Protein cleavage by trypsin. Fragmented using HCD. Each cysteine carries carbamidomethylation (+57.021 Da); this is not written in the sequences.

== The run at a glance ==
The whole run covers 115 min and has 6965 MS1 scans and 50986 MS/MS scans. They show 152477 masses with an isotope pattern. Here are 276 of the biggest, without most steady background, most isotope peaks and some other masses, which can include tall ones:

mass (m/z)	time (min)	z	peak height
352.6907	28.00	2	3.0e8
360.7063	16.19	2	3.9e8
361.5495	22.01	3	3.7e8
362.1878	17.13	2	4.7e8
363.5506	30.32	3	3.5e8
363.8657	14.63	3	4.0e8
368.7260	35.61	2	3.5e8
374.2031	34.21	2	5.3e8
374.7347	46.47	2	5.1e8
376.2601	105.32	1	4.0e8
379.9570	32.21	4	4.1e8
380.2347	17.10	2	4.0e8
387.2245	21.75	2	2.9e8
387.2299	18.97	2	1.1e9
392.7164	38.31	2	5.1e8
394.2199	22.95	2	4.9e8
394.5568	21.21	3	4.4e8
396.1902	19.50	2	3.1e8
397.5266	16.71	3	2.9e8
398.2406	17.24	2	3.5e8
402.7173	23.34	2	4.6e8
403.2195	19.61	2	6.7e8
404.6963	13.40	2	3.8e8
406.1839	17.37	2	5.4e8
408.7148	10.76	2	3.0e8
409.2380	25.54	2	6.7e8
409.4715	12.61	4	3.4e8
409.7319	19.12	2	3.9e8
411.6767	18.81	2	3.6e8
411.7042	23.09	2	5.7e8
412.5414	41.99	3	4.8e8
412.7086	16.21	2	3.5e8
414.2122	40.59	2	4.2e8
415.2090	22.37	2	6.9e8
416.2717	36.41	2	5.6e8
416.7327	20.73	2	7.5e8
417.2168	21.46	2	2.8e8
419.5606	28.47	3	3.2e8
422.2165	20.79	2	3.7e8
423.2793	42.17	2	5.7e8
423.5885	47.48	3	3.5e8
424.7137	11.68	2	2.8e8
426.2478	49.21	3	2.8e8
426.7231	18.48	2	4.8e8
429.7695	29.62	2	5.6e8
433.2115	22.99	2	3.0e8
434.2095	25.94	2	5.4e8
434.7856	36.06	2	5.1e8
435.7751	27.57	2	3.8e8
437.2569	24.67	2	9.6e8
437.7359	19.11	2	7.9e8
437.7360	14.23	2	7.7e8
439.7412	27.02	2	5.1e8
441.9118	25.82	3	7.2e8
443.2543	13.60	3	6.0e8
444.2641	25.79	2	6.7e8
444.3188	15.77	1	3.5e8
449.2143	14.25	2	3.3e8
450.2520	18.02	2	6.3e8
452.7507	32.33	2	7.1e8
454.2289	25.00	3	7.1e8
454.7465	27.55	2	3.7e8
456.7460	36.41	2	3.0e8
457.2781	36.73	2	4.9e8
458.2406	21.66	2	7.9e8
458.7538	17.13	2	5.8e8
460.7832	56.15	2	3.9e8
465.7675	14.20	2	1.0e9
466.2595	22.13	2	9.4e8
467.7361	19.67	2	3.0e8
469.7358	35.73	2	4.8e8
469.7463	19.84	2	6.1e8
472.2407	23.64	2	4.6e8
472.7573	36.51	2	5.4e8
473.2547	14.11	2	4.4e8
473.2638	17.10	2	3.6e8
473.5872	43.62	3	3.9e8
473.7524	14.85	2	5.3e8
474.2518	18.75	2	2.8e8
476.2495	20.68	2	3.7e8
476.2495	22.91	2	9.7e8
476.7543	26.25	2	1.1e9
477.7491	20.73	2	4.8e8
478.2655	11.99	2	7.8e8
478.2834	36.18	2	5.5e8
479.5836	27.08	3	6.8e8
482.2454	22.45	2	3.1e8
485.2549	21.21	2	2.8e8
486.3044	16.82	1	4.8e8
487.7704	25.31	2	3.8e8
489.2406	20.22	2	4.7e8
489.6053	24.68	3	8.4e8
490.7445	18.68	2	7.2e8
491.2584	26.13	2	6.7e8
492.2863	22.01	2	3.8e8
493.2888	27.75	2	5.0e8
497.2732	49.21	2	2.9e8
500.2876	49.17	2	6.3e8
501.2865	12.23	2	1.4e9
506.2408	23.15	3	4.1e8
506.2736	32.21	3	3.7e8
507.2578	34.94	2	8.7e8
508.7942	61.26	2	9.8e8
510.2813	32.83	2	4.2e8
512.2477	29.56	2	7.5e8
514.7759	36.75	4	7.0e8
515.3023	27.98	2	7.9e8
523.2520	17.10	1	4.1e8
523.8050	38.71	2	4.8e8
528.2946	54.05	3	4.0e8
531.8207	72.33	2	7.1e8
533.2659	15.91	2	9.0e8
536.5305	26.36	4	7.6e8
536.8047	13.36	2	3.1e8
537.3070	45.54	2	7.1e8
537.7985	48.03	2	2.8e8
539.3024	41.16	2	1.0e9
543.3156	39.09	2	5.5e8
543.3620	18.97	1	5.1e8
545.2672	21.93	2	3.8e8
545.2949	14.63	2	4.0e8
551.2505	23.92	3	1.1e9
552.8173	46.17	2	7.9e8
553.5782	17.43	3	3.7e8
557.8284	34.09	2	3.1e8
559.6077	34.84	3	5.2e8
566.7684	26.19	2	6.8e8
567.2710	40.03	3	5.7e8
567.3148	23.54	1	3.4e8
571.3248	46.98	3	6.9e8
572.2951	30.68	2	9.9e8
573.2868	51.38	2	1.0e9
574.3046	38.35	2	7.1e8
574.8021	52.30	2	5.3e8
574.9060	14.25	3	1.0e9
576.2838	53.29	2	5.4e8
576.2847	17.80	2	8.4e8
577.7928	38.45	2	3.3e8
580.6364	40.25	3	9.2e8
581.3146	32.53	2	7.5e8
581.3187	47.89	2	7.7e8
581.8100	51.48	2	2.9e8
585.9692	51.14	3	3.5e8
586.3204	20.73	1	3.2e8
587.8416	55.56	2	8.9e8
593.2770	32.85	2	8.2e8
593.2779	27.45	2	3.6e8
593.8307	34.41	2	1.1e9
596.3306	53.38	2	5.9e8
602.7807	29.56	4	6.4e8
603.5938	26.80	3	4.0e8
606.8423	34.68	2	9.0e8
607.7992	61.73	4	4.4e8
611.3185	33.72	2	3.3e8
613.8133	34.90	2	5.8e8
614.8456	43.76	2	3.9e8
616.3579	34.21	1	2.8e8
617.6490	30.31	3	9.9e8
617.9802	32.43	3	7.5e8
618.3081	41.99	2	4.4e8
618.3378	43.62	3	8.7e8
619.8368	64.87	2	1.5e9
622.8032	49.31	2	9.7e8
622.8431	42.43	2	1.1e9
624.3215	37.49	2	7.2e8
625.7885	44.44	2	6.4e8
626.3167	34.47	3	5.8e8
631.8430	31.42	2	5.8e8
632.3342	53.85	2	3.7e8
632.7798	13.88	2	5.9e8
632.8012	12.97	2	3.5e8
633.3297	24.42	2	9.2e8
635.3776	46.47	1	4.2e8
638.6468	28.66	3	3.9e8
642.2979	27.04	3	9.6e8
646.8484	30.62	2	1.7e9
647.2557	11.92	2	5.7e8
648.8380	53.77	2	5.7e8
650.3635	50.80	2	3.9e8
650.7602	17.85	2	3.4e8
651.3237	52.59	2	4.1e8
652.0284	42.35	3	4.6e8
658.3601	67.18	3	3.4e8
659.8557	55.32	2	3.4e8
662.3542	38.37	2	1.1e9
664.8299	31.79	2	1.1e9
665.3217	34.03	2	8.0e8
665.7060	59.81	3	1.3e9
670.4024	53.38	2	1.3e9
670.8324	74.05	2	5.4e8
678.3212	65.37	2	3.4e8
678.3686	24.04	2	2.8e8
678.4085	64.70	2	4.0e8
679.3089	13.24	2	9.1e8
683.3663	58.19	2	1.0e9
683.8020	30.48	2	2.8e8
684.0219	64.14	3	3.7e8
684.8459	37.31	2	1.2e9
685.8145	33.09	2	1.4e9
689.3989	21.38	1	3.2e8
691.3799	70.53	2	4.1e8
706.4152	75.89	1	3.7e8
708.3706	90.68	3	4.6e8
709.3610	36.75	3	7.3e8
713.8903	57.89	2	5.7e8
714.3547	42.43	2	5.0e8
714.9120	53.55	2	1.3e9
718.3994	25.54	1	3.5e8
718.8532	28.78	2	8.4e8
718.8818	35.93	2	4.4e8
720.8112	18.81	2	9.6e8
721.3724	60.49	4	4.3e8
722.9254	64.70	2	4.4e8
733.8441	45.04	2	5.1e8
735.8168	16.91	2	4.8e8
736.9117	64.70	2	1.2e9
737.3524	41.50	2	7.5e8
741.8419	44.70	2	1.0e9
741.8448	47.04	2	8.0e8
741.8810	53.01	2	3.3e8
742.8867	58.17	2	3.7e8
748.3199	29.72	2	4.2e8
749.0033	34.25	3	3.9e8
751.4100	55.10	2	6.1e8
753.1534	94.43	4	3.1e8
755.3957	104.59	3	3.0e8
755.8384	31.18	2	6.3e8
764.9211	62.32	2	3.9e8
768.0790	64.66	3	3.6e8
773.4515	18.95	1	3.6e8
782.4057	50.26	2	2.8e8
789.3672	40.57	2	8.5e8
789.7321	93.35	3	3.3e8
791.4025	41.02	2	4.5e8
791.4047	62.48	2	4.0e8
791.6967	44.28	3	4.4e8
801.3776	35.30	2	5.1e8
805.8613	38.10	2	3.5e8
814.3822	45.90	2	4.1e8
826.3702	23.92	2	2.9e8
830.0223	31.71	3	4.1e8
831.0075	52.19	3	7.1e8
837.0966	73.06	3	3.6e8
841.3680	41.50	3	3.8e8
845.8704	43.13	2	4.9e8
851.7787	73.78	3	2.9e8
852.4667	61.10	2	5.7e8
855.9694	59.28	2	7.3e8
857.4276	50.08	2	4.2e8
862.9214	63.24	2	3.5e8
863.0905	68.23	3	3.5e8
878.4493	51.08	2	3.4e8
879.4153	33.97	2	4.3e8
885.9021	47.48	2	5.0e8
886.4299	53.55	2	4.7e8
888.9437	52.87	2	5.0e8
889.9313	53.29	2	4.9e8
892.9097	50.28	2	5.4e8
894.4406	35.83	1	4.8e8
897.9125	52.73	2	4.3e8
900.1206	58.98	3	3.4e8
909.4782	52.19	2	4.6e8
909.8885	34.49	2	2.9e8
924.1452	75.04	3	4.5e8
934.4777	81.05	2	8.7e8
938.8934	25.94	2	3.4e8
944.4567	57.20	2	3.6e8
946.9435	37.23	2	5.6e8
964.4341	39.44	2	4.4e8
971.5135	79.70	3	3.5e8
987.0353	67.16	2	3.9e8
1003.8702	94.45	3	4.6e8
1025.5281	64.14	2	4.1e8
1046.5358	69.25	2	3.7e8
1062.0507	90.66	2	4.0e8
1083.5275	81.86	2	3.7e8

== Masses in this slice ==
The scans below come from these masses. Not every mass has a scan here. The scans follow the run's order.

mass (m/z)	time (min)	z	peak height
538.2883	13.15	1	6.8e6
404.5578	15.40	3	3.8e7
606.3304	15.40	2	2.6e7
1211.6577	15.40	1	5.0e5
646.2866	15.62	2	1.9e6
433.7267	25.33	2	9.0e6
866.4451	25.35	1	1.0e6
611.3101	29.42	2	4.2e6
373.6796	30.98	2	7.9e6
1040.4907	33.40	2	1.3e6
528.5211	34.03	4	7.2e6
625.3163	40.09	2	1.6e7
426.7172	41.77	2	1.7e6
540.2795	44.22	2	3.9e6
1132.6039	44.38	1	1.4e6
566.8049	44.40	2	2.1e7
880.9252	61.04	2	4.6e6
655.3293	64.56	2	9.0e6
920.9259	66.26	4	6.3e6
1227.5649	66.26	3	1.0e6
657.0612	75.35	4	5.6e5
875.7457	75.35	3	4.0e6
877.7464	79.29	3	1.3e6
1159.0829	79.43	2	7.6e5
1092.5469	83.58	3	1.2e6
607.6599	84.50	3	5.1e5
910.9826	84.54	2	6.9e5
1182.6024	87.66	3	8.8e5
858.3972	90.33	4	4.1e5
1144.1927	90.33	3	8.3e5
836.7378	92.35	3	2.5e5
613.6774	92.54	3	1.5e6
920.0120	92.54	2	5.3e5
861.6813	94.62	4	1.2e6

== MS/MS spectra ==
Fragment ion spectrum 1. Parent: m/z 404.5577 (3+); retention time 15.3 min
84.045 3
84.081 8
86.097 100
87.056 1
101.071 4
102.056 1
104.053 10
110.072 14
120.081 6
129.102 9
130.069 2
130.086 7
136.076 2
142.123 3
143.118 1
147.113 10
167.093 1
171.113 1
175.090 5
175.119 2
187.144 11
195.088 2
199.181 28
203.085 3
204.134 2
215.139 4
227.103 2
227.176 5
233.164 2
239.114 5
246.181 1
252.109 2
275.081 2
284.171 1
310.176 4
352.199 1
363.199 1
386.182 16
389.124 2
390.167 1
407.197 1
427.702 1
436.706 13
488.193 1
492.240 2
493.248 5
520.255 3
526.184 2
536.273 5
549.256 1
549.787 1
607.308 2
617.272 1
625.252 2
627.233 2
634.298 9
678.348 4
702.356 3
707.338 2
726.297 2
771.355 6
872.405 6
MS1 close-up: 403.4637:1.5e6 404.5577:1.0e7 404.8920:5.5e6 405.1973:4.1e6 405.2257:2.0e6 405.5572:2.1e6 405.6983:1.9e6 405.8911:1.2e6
Candidates, best first:
#1 LIITHNCNVK: 99%
Annotation:
imm(K-NH3): 84.081
imm(L/I): 86.097
imm(N): 87.056
imm(H): 110.072
y1-H2O: 129.102
y1-NH3: 130.086
y1: 147.113
int IT-CO: 187.144
a2: 199.181
int IT: 215.139
b2: 227.176
int TH: 239.114
y2: 246.181
int HN: 252.109
int NC: 275.081
int ITH: 352.199
y6++: 386.182
int NCN: 389.124
y7-H2O++: 427.702
y7++: 436.706
int NCNV: 488.193
y8++: 493.248
y4: 520.255
int HNCN: 526.184
y9++: 549.787
y5-NH3: 617.272
y5: 634.298
y6: 771.355
y7: 872.405

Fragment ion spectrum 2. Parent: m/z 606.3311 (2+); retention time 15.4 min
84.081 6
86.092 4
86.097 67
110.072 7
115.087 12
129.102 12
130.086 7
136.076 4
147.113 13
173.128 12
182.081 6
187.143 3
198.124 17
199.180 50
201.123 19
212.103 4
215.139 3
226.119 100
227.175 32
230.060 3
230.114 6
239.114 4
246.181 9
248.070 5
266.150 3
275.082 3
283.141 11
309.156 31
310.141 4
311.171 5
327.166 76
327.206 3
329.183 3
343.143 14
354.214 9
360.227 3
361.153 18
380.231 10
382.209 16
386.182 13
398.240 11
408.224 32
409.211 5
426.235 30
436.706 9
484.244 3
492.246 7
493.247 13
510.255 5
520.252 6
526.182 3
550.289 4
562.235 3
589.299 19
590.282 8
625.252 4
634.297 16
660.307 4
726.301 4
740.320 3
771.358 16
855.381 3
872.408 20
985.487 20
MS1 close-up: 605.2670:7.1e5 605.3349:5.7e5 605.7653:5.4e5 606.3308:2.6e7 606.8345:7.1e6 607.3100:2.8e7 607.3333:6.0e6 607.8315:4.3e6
Same neutral mass as scan 1, at another charge and at about the same time. The peaks in common include that scan's y2, y4, y5, y6, y6++, y7, y7++ and y8++.
Candidates, best first:
#1 LIITHNCNVK: 99%
Annotation:
imm(K-NH3): 84.081
imm(L/I): 86.097
imm(H): 110.072
y1-H2O: 129.102
y1-NH3: 130.086
y1: 147.113
a2: 199.180
b2: 227.175
y2: 246.181
y3: 360.227
y6++: 386.182
y7++: 436.706
y8-H2O++: 484.244
y8++: 493.247
y4: 520.252
int HNCN: 526.182
y5: 634.297
y6: 771.358
y7-NH3: 855.381
y7: 872.408
y8: 985.487

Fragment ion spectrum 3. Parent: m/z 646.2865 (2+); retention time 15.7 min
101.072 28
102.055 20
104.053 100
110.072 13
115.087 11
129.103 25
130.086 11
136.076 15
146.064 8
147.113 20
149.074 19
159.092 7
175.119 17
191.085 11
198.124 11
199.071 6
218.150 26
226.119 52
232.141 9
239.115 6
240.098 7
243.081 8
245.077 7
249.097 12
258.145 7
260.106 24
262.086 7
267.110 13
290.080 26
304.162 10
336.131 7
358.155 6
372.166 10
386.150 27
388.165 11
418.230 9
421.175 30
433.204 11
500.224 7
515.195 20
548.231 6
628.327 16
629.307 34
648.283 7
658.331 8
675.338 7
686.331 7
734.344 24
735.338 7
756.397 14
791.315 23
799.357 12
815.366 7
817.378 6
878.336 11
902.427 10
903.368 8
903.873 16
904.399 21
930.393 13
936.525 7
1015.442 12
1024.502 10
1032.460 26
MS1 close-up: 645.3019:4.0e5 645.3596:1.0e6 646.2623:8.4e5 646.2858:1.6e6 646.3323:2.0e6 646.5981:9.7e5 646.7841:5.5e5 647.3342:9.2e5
Candidates, best first:
#1 MQQLNEDEER: 99%
Annotation:
imm(Q): 101.072
imm(E): 102.055
imm(M): 104.053
y1: 175.119
b2-NH3: 243.081
b2: 260.106
y2: 304.162
b3: 388.165
y3: 433.204
y4: 548.231
y6: 791.315
y7: 904.399
y8-NH3: 1015.442
y8: 1032.460
Likely also present: MSDRPVEDEDDDDAEAK (3+, m/z 646.26): y1 147.113, y2 218.150, y4 418.230, y6 648.283, b6 686.331, b7 815.366, y8 878.336, b8 930.393

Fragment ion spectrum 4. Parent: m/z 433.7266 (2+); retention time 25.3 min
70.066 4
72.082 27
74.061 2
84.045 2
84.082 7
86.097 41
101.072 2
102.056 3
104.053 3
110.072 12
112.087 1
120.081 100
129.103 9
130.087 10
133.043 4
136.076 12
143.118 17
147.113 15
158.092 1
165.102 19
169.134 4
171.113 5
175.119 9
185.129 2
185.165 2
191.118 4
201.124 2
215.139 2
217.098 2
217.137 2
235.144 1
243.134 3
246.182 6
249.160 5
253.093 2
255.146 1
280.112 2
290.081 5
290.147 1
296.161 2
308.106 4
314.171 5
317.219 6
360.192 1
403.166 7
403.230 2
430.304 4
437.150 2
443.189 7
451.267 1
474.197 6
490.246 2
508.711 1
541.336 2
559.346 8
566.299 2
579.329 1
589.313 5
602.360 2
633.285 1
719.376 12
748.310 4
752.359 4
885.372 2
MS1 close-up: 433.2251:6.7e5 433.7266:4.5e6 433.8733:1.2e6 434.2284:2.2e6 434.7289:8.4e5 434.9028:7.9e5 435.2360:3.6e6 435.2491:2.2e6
Candidates, best first:
#1 FCELAVK: 99%
Annotation:
imm(V): 72.082
imm(E-H2O): 84.045
imm(K-NH3): 84.082
imm(L/I): 86.097
imm(E): 102.056
imm(F): 120.081
y1-H2O: 129.103
y1-NH3: 130.087
imm(C(cam)): 133.043
int AV-CO: 143.118
y1: 147.113
int AV: 171.113
int LA: 185.129
int EL-CO: 215.139
int EL: 243.134
y2: 246.182
a2: 280.112
int CE: 290.081
int ELA-H2O: 296.161
b2: 308.106
int ELA: 314.171
y3: 317.219
y6++: 360.192
int CEL: 403.166
y4: 430.304
b3: 437.150
y5-H2O: 541.336
y5: 559.346
y6: 719.376

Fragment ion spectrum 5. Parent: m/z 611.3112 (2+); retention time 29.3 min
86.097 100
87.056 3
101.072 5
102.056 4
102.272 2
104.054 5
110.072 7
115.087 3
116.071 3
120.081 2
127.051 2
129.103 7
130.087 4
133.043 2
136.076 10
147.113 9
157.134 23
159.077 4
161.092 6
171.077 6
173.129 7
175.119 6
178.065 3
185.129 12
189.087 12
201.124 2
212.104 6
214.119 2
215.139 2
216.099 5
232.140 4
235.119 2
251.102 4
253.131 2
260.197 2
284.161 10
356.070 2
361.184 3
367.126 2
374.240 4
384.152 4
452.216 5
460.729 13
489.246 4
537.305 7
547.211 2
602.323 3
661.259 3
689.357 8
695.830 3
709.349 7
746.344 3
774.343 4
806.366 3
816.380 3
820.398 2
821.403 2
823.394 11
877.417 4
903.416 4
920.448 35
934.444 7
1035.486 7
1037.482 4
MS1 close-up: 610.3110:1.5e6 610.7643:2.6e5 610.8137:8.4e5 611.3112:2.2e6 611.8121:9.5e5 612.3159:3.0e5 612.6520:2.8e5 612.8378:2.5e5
Candidates, best first:
#1 TSIPNGDYNLK: 99%
Annotation:
imm(L/I): 86.097
imm(N): 87.056
y1-H2O: 129.103
y1-NH3: 130.087
imm(Y): 136.076
y1: 147.113
a2: 161.092
b2-H2O: 171.077
int SI-CO: 173.129
b2: 189.087
int SI: 201.124
int PN: 212.104
y2: 260.197
b3-H2O: 284.161
y3: 374.240
int PNGD: 384.152
y8-NH3++: 452.216
y8++: 460.729
y4: 537.305
int PNGDY: 547.211
int PNGDYN: 661.259
y6: 709.349
y7-NH3: 806.366
y7: 823.394
y8-NH3: 903.416
y8: 920.448

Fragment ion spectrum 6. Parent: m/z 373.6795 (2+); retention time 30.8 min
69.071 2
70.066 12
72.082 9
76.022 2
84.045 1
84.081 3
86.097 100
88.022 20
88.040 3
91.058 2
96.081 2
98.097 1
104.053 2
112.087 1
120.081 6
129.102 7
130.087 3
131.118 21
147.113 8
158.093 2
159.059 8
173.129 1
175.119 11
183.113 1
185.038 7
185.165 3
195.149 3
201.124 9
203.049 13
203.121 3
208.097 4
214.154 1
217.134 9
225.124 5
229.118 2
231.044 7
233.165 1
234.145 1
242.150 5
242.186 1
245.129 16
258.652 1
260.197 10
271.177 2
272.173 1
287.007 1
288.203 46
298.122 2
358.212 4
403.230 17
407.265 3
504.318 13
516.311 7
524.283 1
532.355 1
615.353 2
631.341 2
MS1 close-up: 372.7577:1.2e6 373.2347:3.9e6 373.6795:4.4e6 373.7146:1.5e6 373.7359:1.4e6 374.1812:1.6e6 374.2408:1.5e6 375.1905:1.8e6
Candidates, best first: none found

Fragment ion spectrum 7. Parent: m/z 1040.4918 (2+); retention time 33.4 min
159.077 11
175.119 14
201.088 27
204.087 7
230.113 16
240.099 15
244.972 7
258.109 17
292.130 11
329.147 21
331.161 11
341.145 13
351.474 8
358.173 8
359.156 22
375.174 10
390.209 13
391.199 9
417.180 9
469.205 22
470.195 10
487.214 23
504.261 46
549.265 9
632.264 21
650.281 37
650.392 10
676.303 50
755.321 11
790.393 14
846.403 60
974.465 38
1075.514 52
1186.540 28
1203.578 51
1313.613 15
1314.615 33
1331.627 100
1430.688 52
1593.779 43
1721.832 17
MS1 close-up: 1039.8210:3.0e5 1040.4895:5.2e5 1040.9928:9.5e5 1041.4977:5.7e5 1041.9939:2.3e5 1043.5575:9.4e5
Candidates, best first:
#1 SAAEQYVQQTQGLGDNSGAR: 99%
Annotation:
b2: 159.077
y1: 175.119
int AE: 201.088
b3: 230.113
int EQ-H2O: 240.099
int EQ: 258.109
int QY: 292.130
int AEQ: 329.147
a4: 331.161
b4-H2O: 341.145
int QQT: 358.173
b4: 359.156
y4: 390.209
int QYV: 391.199
b5-H2O: 469.205
b5-NH3: 470.195
b5: 487.214
y5: 504.261
b6-H2O: 632.264
b6: 650.281
y7: 676.303
y9: 846.403
y10: 974.465
y11: 1075.514
y12-NH3: 1186.540
y12: 1203.578
y13-H2O: 1313.613
y13-NH3: 1314.615
y13: 1331.627
y14: 1430.688
y15: 1593.779
y16: 1721.832

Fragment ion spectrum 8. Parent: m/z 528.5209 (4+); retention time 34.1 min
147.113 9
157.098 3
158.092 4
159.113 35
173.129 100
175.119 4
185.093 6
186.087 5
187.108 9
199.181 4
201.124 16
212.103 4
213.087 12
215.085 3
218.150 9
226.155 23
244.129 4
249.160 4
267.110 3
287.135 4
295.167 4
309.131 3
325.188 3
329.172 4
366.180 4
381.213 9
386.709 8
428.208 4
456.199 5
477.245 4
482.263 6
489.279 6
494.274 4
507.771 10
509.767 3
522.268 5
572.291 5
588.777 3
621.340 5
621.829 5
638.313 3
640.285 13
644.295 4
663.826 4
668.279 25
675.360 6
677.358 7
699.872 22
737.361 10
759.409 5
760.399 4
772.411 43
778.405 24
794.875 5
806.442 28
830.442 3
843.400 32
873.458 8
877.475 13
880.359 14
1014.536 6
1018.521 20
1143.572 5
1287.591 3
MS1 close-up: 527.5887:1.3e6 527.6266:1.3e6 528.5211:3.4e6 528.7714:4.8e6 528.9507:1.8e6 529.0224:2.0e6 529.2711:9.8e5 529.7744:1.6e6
Candidates, best first:
#1 TVPKPDFGGGHPDPNLTYAK: 99%
Annotation:
y1: 147.113
a2: 173.129
b2: 201.124
y2: 218.150
int GGGH: 309.131
int PNL: 325.188
y3: 381.213
y4: 482.263
y9++: 509.767
int PDPNLT: 638.313
y13++: 663.826
y14++: 737.361
y15++: 794.875
y7: 806.442
y16++: 843.400
y9: 1018.521

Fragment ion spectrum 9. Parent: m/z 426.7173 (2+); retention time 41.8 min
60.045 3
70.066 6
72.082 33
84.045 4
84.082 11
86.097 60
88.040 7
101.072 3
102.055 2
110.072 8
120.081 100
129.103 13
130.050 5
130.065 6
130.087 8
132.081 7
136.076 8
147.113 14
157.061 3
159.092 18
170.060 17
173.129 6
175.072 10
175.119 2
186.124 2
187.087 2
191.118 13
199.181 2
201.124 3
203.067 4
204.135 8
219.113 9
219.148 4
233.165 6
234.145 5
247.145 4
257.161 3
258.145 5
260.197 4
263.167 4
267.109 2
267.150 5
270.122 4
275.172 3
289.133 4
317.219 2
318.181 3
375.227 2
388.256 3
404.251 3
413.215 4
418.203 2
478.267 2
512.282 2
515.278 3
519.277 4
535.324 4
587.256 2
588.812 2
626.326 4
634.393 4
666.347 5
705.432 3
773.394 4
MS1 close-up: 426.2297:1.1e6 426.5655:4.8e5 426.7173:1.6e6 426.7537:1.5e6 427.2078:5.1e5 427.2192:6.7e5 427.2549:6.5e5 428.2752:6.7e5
Candidates, best first:
#1 WFDSGIK: 60%
#2 WFDSLGK: 35%
Annotation, taking the likeliest candidate:
imm(S): 60.045
imm(K-NH3): 84.082
imm(L/I): 86.097
imm(D): 88.040
imm(F): 120.081
y1-H2O: 129.103
y1-NH3: 130.087
y1: 147.113
imm(W): 159.092
int DS-CO: 175.072
int DS: 203.067
int SGI: 258.145
y2: 260.197
y3: 317.219
y4: 404.251
precursor-NH3++: 418.203
y5: 519.277
y6: 666.347

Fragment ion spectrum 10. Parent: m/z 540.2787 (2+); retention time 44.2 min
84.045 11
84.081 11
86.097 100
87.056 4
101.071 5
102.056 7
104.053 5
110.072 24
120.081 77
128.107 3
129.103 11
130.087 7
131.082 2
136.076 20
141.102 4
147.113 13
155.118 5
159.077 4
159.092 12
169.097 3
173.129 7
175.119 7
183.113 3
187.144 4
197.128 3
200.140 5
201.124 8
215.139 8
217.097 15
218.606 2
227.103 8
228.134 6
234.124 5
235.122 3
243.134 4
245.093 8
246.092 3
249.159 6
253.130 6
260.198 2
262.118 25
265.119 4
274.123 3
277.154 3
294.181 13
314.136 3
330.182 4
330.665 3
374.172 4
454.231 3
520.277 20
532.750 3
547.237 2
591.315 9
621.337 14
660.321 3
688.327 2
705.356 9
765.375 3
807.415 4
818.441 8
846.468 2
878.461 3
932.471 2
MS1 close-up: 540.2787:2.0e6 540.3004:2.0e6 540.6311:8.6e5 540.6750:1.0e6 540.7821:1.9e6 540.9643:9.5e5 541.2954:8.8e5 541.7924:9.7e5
Candidates, best first:
#1 FNINAPEFK: 99%
Annotation:
imm(E-H2O): 84.045
imm(K-NH3): 84.081
imm(L/I): 86.097
imm(N): 87.056
imm(E): 102.056
imm(F): 120.081
y1-H2O: 129.103
y1-NH3: 130.087
int AP-CO: 141.102
y1: 147.113
int AP: 169.097
int NI-CO: 200.140
int PE: 227.103
int NI: 228.134
a2: 234.124
b2-NH3: 245.093
b2: 262.118
y2-NH3: 277.154
y2: 294.181
int PEF: 374.172
y4: 520.277
y5: 591.315
y6-NH3: 688.327
y6: 705.356
y7: 818.441

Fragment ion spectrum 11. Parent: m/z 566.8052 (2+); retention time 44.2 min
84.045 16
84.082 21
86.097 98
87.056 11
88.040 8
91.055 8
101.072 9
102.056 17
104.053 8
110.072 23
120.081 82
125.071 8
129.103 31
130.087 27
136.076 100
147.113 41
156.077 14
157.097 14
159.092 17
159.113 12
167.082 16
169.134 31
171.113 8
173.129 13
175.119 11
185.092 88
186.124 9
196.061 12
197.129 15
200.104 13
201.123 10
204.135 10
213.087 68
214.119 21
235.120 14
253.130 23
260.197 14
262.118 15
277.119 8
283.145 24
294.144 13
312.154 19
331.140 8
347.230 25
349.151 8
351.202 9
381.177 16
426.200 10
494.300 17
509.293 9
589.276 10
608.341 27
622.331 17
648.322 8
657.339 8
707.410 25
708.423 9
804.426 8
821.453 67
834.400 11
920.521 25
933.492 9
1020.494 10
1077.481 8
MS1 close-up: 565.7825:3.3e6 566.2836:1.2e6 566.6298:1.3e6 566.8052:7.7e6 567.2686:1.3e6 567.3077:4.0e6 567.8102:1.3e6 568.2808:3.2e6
Candidates, best first:
#1 DPVNVNFSIK: 99%
Annotation:
imm(K-NH3): 84.082
imm(L/I): 86.097
imm(N): 87.056
a1: 88.040
imm(F): 120.081
y1-H2O: 129.103
y1-NH3: 130.087
y1: 147.113
int PV-CO: 169.134
int SI-CO: 173.129
a2: 185.092
int VN-CO: 186.124
int PV: 197.129
int SI: 201.123
b2: 213.087
int VN: 214.119
y2: 260.197
int NF: 262.118
b3-H2O: 294.144
b3: 312.154
int NFS-H2O: 331.140
y3: 347.230
int NFS: 349.151
b4: 426.200
y4: 494.300
y9++: 509.293
y5: 608.341
y6: 707.410
y7-NH3: 804.426
y7: 821.453
y8: 920.521

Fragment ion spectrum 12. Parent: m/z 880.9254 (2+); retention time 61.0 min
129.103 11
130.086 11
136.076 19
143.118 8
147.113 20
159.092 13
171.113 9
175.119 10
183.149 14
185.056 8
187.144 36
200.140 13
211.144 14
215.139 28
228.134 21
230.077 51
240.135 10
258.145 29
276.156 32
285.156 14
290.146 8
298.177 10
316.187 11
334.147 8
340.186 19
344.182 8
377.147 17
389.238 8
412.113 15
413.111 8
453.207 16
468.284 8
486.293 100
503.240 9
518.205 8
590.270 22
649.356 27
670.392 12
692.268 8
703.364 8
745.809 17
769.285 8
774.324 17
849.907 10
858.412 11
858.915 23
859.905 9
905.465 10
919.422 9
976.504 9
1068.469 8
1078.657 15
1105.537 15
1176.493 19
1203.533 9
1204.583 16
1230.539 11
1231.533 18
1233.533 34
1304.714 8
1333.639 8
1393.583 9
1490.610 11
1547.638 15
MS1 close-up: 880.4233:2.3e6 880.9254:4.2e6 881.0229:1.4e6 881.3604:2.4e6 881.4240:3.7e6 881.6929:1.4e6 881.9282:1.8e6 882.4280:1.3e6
Candidates, best first:
#1 LSPEDIERMINDAEK selected as M+1: 80%
Annotation:
y1-H2O: 129.103
y1-NH3: 130.086
y1: 147.113
y2-H2O: 258.145
y2: 276.156
b3: 298.177
y9: 1105.537
y11: 1333.639

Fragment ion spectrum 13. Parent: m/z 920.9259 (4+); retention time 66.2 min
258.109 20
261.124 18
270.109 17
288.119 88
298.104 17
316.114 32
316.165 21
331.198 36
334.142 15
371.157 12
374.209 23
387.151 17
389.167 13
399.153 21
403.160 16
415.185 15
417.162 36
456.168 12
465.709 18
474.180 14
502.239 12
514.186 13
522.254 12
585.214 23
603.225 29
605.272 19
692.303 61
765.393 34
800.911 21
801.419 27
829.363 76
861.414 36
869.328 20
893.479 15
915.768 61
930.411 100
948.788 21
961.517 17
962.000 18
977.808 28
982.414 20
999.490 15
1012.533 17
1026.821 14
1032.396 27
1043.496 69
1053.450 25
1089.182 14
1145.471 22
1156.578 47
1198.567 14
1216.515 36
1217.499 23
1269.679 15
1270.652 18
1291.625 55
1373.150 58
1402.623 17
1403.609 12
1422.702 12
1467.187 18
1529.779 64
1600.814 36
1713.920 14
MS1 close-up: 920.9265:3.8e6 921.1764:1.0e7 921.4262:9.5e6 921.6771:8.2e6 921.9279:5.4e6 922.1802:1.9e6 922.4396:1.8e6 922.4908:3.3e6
Candidates, best first:
#1 TDAEGEFSVYGEEDETHAIAPYLLITHSCNPSK: 99%
Annotation:
int AEG: 258.109
int PY: 261.124
b3-H2O: 270.109
b3: 288.119
int DAE-H2O: 298.104
int DAE: 316.114
y3: 331.198
int GEF: 334.142
int PYL: 374.209
int AEGE: 387.151
a4: 389.167
b4-H2O: 399.153
y7++: 415.185
b4: 417.162
b5-H2O: 456.168
y8++: 465.709
b5: 474.180
y9++: 522.254
b6-H2O: 585.214
b6: 603.225
y5: 605.272
y6: 692.303
y13++: 765.393
y14++: 800.911
y14++ iso1: 801.419
y7: 829.363
y23+++: 861.414
y24+++: 915.768
y8: 930.411
y25+++: 948.788
y26+++: 977.808
y27+++: 1026.821
y9: 1043.496
y10: 1156.578
y23++: 1291.625
y24++: 1373.150
y13: 1529.779
y14: 1600.814

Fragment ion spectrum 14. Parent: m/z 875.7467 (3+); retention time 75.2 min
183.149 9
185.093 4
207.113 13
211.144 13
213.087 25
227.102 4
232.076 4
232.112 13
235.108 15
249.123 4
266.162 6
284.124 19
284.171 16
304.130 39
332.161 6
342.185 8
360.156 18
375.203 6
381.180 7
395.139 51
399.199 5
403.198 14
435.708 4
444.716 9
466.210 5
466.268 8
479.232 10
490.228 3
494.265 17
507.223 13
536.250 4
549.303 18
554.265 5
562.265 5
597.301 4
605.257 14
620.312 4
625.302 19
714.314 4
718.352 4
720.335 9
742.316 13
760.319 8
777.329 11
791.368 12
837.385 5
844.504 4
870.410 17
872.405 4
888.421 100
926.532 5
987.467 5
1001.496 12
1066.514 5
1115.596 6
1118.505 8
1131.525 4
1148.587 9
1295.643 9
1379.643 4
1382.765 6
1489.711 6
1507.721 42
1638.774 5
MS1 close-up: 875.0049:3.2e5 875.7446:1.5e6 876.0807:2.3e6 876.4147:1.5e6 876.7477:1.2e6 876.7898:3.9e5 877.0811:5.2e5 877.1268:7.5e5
Candidates, best first:
#1 YACVPDAPLMPDFFIPAGTYDHK: 99%
Annotation:
int PL-CO: 183.149
int PD-CO: 185.093
a2: 207.113
int PL: 211.144
int PD: 213.087
int AC: 232.076
b2: 235.108
y2-H2O: 266.162
int PDA: 284.124
y2: 284.171
y5++: 332.161
int PLM: 342.185
int PDF: 360.156
int PDAP: 381.180
b3: 395.139
y3: 399.199
y8-H2O++: 435.708
y8++: 444.716
int PAGTY: 490.228
int PDAPL: 494.265
int PDFF: 507.223
int PLMPD: 554.265
y4: 562.265
int PAGTYD: 605.257
int PDFFI: 620.312
int PDAPLM: 625.302
y6: 720.335
b7: 777.329
y7: 791.368
y8-H2O: 870.410
y8: 888.421
b9: 987.467
y9: 1001.496
y19++: 1066.514
b10: 1118.505
y10: 1148.587
y11: 1295.643
y13-H2O: 1489.711
y13: 1507.721
y14: 1638.774

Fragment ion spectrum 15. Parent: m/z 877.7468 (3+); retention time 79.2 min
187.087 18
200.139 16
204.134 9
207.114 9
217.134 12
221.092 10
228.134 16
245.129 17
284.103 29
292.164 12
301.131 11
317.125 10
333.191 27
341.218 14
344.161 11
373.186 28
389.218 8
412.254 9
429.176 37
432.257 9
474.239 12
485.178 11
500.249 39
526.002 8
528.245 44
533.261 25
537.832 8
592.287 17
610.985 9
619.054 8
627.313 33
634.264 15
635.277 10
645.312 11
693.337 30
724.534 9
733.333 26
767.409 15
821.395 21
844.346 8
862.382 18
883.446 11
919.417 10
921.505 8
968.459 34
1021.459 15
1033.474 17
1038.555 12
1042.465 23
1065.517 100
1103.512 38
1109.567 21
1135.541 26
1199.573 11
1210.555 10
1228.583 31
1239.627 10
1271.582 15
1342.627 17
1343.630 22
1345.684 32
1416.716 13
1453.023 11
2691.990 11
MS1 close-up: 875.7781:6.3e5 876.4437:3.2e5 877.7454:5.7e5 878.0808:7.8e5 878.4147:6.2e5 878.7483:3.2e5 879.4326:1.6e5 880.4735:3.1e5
Candidates, best first:
#1 EPYGVVGCIGAWNYPFQTCVWK: 99%
Annotation:
int PF-CO: 217.134
int YG: 221.092
int PF: 245.129
int WN: 301.131
int VGC: 317.125
y2: 333.191
int PFQ: 373.186
b4-H2O: 429.176
y3: 432.257
b5-H2O: 528.245
y8++: 533.261
y4: 592.287
b6-H2O: 627.313
int PFQTC: 634.264
b6: 645.312
y5: 693.337
int PFQTCV: 733.333
y6: 821.395
b8: 862.382
y7: 968.459
y8: 1065.517
b11: 1103.512
y9-H2O: 1210.555
y9: 1228.583
b12-H2O: 1271.582
y10: 1342.627
y10 iso1: 1343.630

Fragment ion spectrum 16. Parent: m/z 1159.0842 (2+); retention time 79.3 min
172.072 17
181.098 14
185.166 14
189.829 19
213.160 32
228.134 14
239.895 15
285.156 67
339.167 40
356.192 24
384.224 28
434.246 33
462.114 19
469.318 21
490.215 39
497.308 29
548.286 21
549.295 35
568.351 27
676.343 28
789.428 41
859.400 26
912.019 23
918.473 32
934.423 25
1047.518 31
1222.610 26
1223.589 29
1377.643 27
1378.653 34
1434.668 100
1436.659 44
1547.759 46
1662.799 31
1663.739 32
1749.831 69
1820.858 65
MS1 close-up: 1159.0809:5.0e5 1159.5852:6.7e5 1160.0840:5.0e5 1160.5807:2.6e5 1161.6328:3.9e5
Candidates, best first:
#1 LVGNLASDLGGCLEEIQNGMVK: 99%
Annotation:
int GN: 172.072
a2: 185.166
b2: 213.160
int NL: 228.134
int GNL: 285.156
int IQN: 356.192
b4: 384.224
y4: 434.246
a5: 469.318
b5: 497.308
y5: 548.286
b6: 568.351
y6: 676.343
y7: 789.428
y8: 918.473
y9: 1047.518
y12: 1377.643
y12 iso1: 1378.653
y13: 1434.668
y14: 1547.759
y15: 1662.799
y16: 1749.831
y17: 1820.858

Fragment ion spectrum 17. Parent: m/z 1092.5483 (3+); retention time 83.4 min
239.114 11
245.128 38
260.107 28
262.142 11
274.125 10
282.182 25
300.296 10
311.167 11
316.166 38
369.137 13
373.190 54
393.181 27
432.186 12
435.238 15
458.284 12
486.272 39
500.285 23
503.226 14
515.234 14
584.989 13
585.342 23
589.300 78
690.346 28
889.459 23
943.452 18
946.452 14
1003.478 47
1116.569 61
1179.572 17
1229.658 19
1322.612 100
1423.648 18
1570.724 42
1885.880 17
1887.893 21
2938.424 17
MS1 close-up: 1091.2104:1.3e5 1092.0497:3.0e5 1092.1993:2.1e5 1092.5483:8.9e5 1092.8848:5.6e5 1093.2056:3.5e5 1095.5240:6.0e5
Candidates, best first:
#1 VCLIVIDGWGVSEDPYGNAILNAQTPVMDK selected as M+1: 90%
Annotation:
b2: 260.107
y2: 262.142
b3: 373.190
y3: 393.181
int PYGN: 432.186
b4: 486.272
int PYGNA: 503.226
b5: 585.342
y5: 589.300
y6: 690.346
y8: 889.459
y9: 1003.478
y10: 1116.569
y11: 1229.658

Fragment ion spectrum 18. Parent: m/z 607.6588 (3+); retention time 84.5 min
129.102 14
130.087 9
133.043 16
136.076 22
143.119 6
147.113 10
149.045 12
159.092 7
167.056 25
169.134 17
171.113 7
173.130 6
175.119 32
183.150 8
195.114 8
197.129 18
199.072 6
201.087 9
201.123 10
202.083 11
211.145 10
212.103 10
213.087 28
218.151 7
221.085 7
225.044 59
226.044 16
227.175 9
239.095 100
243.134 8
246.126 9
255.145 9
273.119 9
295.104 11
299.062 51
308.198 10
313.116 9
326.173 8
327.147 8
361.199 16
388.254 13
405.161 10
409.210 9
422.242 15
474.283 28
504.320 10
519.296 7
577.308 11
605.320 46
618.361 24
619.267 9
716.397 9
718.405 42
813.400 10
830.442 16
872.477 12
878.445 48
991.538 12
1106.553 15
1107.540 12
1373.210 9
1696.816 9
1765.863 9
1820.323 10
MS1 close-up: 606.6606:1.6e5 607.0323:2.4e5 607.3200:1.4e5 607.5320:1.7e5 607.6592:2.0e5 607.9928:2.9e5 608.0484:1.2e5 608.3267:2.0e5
Candidates, best first:
#1 NPPLPVPDICLMLWR: 99%
Annotation:
imm(C(cam)): 133.043
imm(W): 159.092
y1: 175.119
b2: 212.103
int PPL: 308.198
int PDI: 326.173
y2: 361.199
int CLM: 405.161
int PVPD: 409.210
b4: 422.242
y3: 474.283
int PPLPV: 504.320
b5: 519.296
y4: 605.320
b6: 618.361
y5: 718.405
b8: 830.442
y6: 878.445
y7: 991.538
y8: 1106.553

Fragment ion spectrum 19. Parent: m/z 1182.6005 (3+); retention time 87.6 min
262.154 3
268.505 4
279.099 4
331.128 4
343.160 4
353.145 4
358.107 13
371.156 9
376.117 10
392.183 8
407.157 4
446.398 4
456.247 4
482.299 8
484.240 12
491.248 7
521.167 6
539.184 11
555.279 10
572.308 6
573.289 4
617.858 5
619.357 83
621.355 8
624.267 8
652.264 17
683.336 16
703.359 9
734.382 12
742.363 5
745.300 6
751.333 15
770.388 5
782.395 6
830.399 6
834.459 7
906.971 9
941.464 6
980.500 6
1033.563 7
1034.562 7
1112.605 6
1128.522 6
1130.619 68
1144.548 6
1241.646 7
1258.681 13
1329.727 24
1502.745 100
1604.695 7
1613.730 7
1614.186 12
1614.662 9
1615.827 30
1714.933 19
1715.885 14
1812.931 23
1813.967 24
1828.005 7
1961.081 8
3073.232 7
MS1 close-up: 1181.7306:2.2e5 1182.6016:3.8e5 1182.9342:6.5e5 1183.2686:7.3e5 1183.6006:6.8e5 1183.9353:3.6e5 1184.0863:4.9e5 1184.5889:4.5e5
Candidates, best first:
#1 TNSEETTPIAVTWGVFPGSEIAQPTVVDPLSFR: 90%
Annotation:
int PGSE: 371.156
int PIAVT: 482.299
int PGSEI: 484.240
int PGSEIA: 555.279
y5: 619.357
y6: 734.382
b7-H2O: 745.300
y17++: 906.971
y18++: 980.500
y9: 1033.563
y9 iso1: 1034.562
y10-H2O: 1112.605
y10: 1130.619
y11-NH3: 1241.646
y11: 1258.681
y12: 1329.727
y16: 1715.885
y17: 1812.931
Likely also present: EMDYIVLPIDMETIDNVVEK (2+, m/z 1183.58): b3 376.117, b5 652.264, y6 703.359, b6 751.333, y13 1502.745, y14 1615.827

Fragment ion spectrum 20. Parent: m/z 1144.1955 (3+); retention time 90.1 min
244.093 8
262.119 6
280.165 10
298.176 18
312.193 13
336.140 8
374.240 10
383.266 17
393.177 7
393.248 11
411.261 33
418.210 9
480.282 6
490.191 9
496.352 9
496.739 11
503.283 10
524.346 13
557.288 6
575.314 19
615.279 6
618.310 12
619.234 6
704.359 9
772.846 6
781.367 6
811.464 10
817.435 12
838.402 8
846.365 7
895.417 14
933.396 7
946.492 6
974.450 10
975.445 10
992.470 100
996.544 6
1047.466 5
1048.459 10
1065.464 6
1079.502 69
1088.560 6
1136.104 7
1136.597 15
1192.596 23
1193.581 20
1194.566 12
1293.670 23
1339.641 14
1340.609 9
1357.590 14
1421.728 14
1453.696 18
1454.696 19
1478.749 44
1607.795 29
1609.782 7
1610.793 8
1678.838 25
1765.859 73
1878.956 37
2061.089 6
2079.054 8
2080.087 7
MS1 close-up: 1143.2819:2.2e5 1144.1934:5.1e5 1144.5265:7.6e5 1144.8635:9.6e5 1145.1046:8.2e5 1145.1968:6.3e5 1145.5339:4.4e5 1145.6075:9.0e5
Candidates, best first:
#1 TQYTNTGIDAYEWMFGVNFISPGGYDENLK: 99%
Annotation:
int ISP-H2O: 280.165
int ISP: 298.176
int MFG: 336.140
y3: 374.240
b3: 393.177
int FGVN: 418.210
int PGGYD: 490.191
y9++: 496.739
y4: 503.283
y5: 618.310
int PGGYDE: 619.234
y6: 781.367
y7: 838.402
y8: 895.417
y9-H2O: 974.450
y9-NH3: 975.445
y9: 992.470
b10-H2O: 1047.466
b10-NH3: 1048.459
y10: 1079.502
y11: 1192.596
b12: 1357.590
y13: 1453.696
y13 iso1: 1454.696
y15: 1609.782
y15 iso1: 1610.793
Likely also present: IPTVISAEGQFSLELEGTELR (2+, m/z 1145.11): b3 312.193, b4 411.261, b5 524.346, y5 575.314, y6 704.359, b10 996.544, y11 1293.670, y12 1421.728, y13 1478.749, y14 1607.795, y15 1678.838, y16 1765.859, y17 1878.956, y19 2079.054

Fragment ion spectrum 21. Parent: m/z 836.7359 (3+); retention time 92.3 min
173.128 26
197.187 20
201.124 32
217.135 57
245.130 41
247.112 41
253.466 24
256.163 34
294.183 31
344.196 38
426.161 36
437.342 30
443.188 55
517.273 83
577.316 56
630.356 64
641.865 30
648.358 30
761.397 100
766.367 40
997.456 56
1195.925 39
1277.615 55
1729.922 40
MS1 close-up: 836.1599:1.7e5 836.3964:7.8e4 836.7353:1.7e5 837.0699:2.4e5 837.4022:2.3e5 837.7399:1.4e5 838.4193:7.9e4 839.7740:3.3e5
Candidates, best first:
#1 GGDNVASMALALMDGGSSLMLANNAK: 60%
Annotation:
y2-NH3: 201.124
int LM-CO: 217.135
int LM: 245.130
int ALA: 256.163
b5-NH3: 426.161
b5: 443.188
y5: 517.273
y6: 630.356
y7: 761.397
y13: 1277.615

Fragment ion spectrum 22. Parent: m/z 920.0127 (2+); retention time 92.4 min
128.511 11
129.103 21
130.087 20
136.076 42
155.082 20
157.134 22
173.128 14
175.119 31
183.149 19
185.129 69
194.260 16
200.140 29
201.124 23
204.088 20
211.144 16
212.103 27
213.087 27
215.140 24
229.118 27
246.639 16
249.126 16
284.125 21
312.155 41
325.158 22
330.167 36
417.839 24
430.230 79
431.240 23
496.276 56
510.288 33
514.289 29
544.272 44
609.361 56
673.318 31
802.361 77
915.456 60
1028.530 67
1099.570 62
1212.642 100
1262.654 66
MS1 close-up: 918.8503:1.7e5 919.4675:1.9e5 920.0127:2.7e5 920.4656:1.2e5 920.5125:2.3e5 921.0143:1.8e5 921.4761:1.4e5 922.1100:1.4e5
Candidates, best first:
#1 AIVETIIAIIEENPDAK: 99%
Annotation:
y1-H2O: 129.103
y1-NH3: 130.087
a2: 157.134
b2: 185.129
y2-H2O: 200.140
y2-NH3: 201.124
int NP: 212.103
int PD: 213.087
int TI: 215.140
int VE: 229.118
int PDA: 284.125
int VET-H2O: 312.155
int VET: 330.167
y4: 430.230
b5-H2O: 496.276
b5: 514.289
y5: 544.272
b6-H2O: 609.361
y6: 673.318
y7: 802.361
y8: 915.456
y9: 1028.530
y10: 1099.570
y11: 1212.642

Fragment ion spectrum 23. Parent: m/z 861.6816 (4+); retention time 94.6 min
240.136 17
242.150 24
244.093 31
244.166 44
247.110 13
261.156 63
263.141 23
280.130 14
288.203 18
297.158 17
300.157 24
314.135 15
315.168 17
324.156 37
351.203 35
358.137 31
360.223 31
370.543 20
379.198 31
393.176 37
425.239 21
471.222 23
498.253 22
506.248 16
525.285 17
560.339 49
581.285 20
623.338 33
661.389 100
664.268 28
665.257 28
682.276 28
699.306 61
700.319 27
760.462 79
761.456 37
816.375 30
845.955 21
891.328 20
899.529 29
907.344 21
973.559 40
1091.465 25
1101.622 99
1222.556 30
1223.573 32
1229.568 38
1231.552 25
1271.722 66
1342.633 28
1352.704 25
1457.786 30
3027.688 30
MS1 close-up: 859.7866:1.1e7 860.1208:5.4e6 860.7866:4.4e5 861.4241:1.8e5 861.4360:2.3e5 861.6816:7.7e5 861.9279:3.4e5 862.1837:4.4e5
Candidates, best first: no reliable match

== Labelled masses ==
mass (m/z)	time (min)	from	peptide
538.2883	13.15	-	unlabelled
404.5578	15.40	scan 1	LIITHNCNVK
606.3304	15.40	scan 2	LIITHNCNVK
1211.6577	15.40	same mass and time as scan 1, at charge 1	LIITHNCNVK
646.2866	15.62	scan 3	MQQLNEDEER
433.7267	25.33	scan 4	FCELAVK
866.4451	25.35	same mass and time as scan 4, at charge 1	FCELAVK
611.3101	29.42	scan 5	TSIPNGDYNLK
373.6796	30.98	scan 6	unlabelled
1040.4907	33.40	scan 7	SAAEQYVQQTQGLGDNSGAR
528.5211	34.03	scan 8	TVPKPDFGGGHPDPNLTYAK
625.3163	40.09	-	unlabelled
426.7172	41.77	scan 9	WFDSGIK (uncertain)
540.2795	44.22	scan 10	FNINAPEFK
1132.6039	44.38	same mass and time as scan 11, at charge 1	DPVNVNFSIK
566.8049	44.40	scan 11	DPVNVNFSIK
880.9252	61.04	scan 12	LSPEDIERMINDAEK selected as M+1 (uncertain)
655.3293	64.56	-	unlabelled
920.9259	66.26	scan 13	TDAEGEFSVYGEEDETHAIAPYLLITHSCNPSK
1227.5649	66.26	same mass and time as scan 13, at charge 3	TDAEGEFSVYGEEDETHAIAPYLLITHSCNPSK
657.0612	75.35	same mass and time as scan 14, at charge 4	YACVPDAPLMPDFFIPAGTYDHK
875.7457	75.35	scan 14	YACVPDAPLMPDFFIPAGTYDHK
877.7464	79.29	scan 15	EPYGVVGCIGAWNYPFQTCVWK
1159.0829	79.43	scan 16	LVGNLASDLGGCLEEIQNGMVK
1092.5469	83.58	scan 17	VCLIVIDGWGVSEDPYGNAILNAQTPVMDK selected as M+1
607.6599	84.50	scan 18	NPPLPVPDICLMLWR
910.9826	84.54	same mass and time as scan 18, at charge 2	NPPLPVPDICLMLWR
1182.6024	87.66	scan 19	TNSEETTPIAVTWGVFPGSEIAQPTVVDPLSFR
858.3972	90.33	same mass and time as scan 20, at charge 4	TQYTNTGIDAYEWMFGVNFISPGGYDENLK
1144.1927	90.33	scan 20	TQYTNTGIDAYEWMFGVNFISPGGYDENLK
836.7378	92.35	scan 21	GGDNVASMALALMDGGSSLMLANNAK (uncertain)
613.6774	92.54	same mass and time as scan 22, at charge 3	AIVETIIAIIEENPDAK
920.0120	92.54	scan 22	AIVETIIAIIEENPDAK
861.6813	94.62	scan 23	unlabelled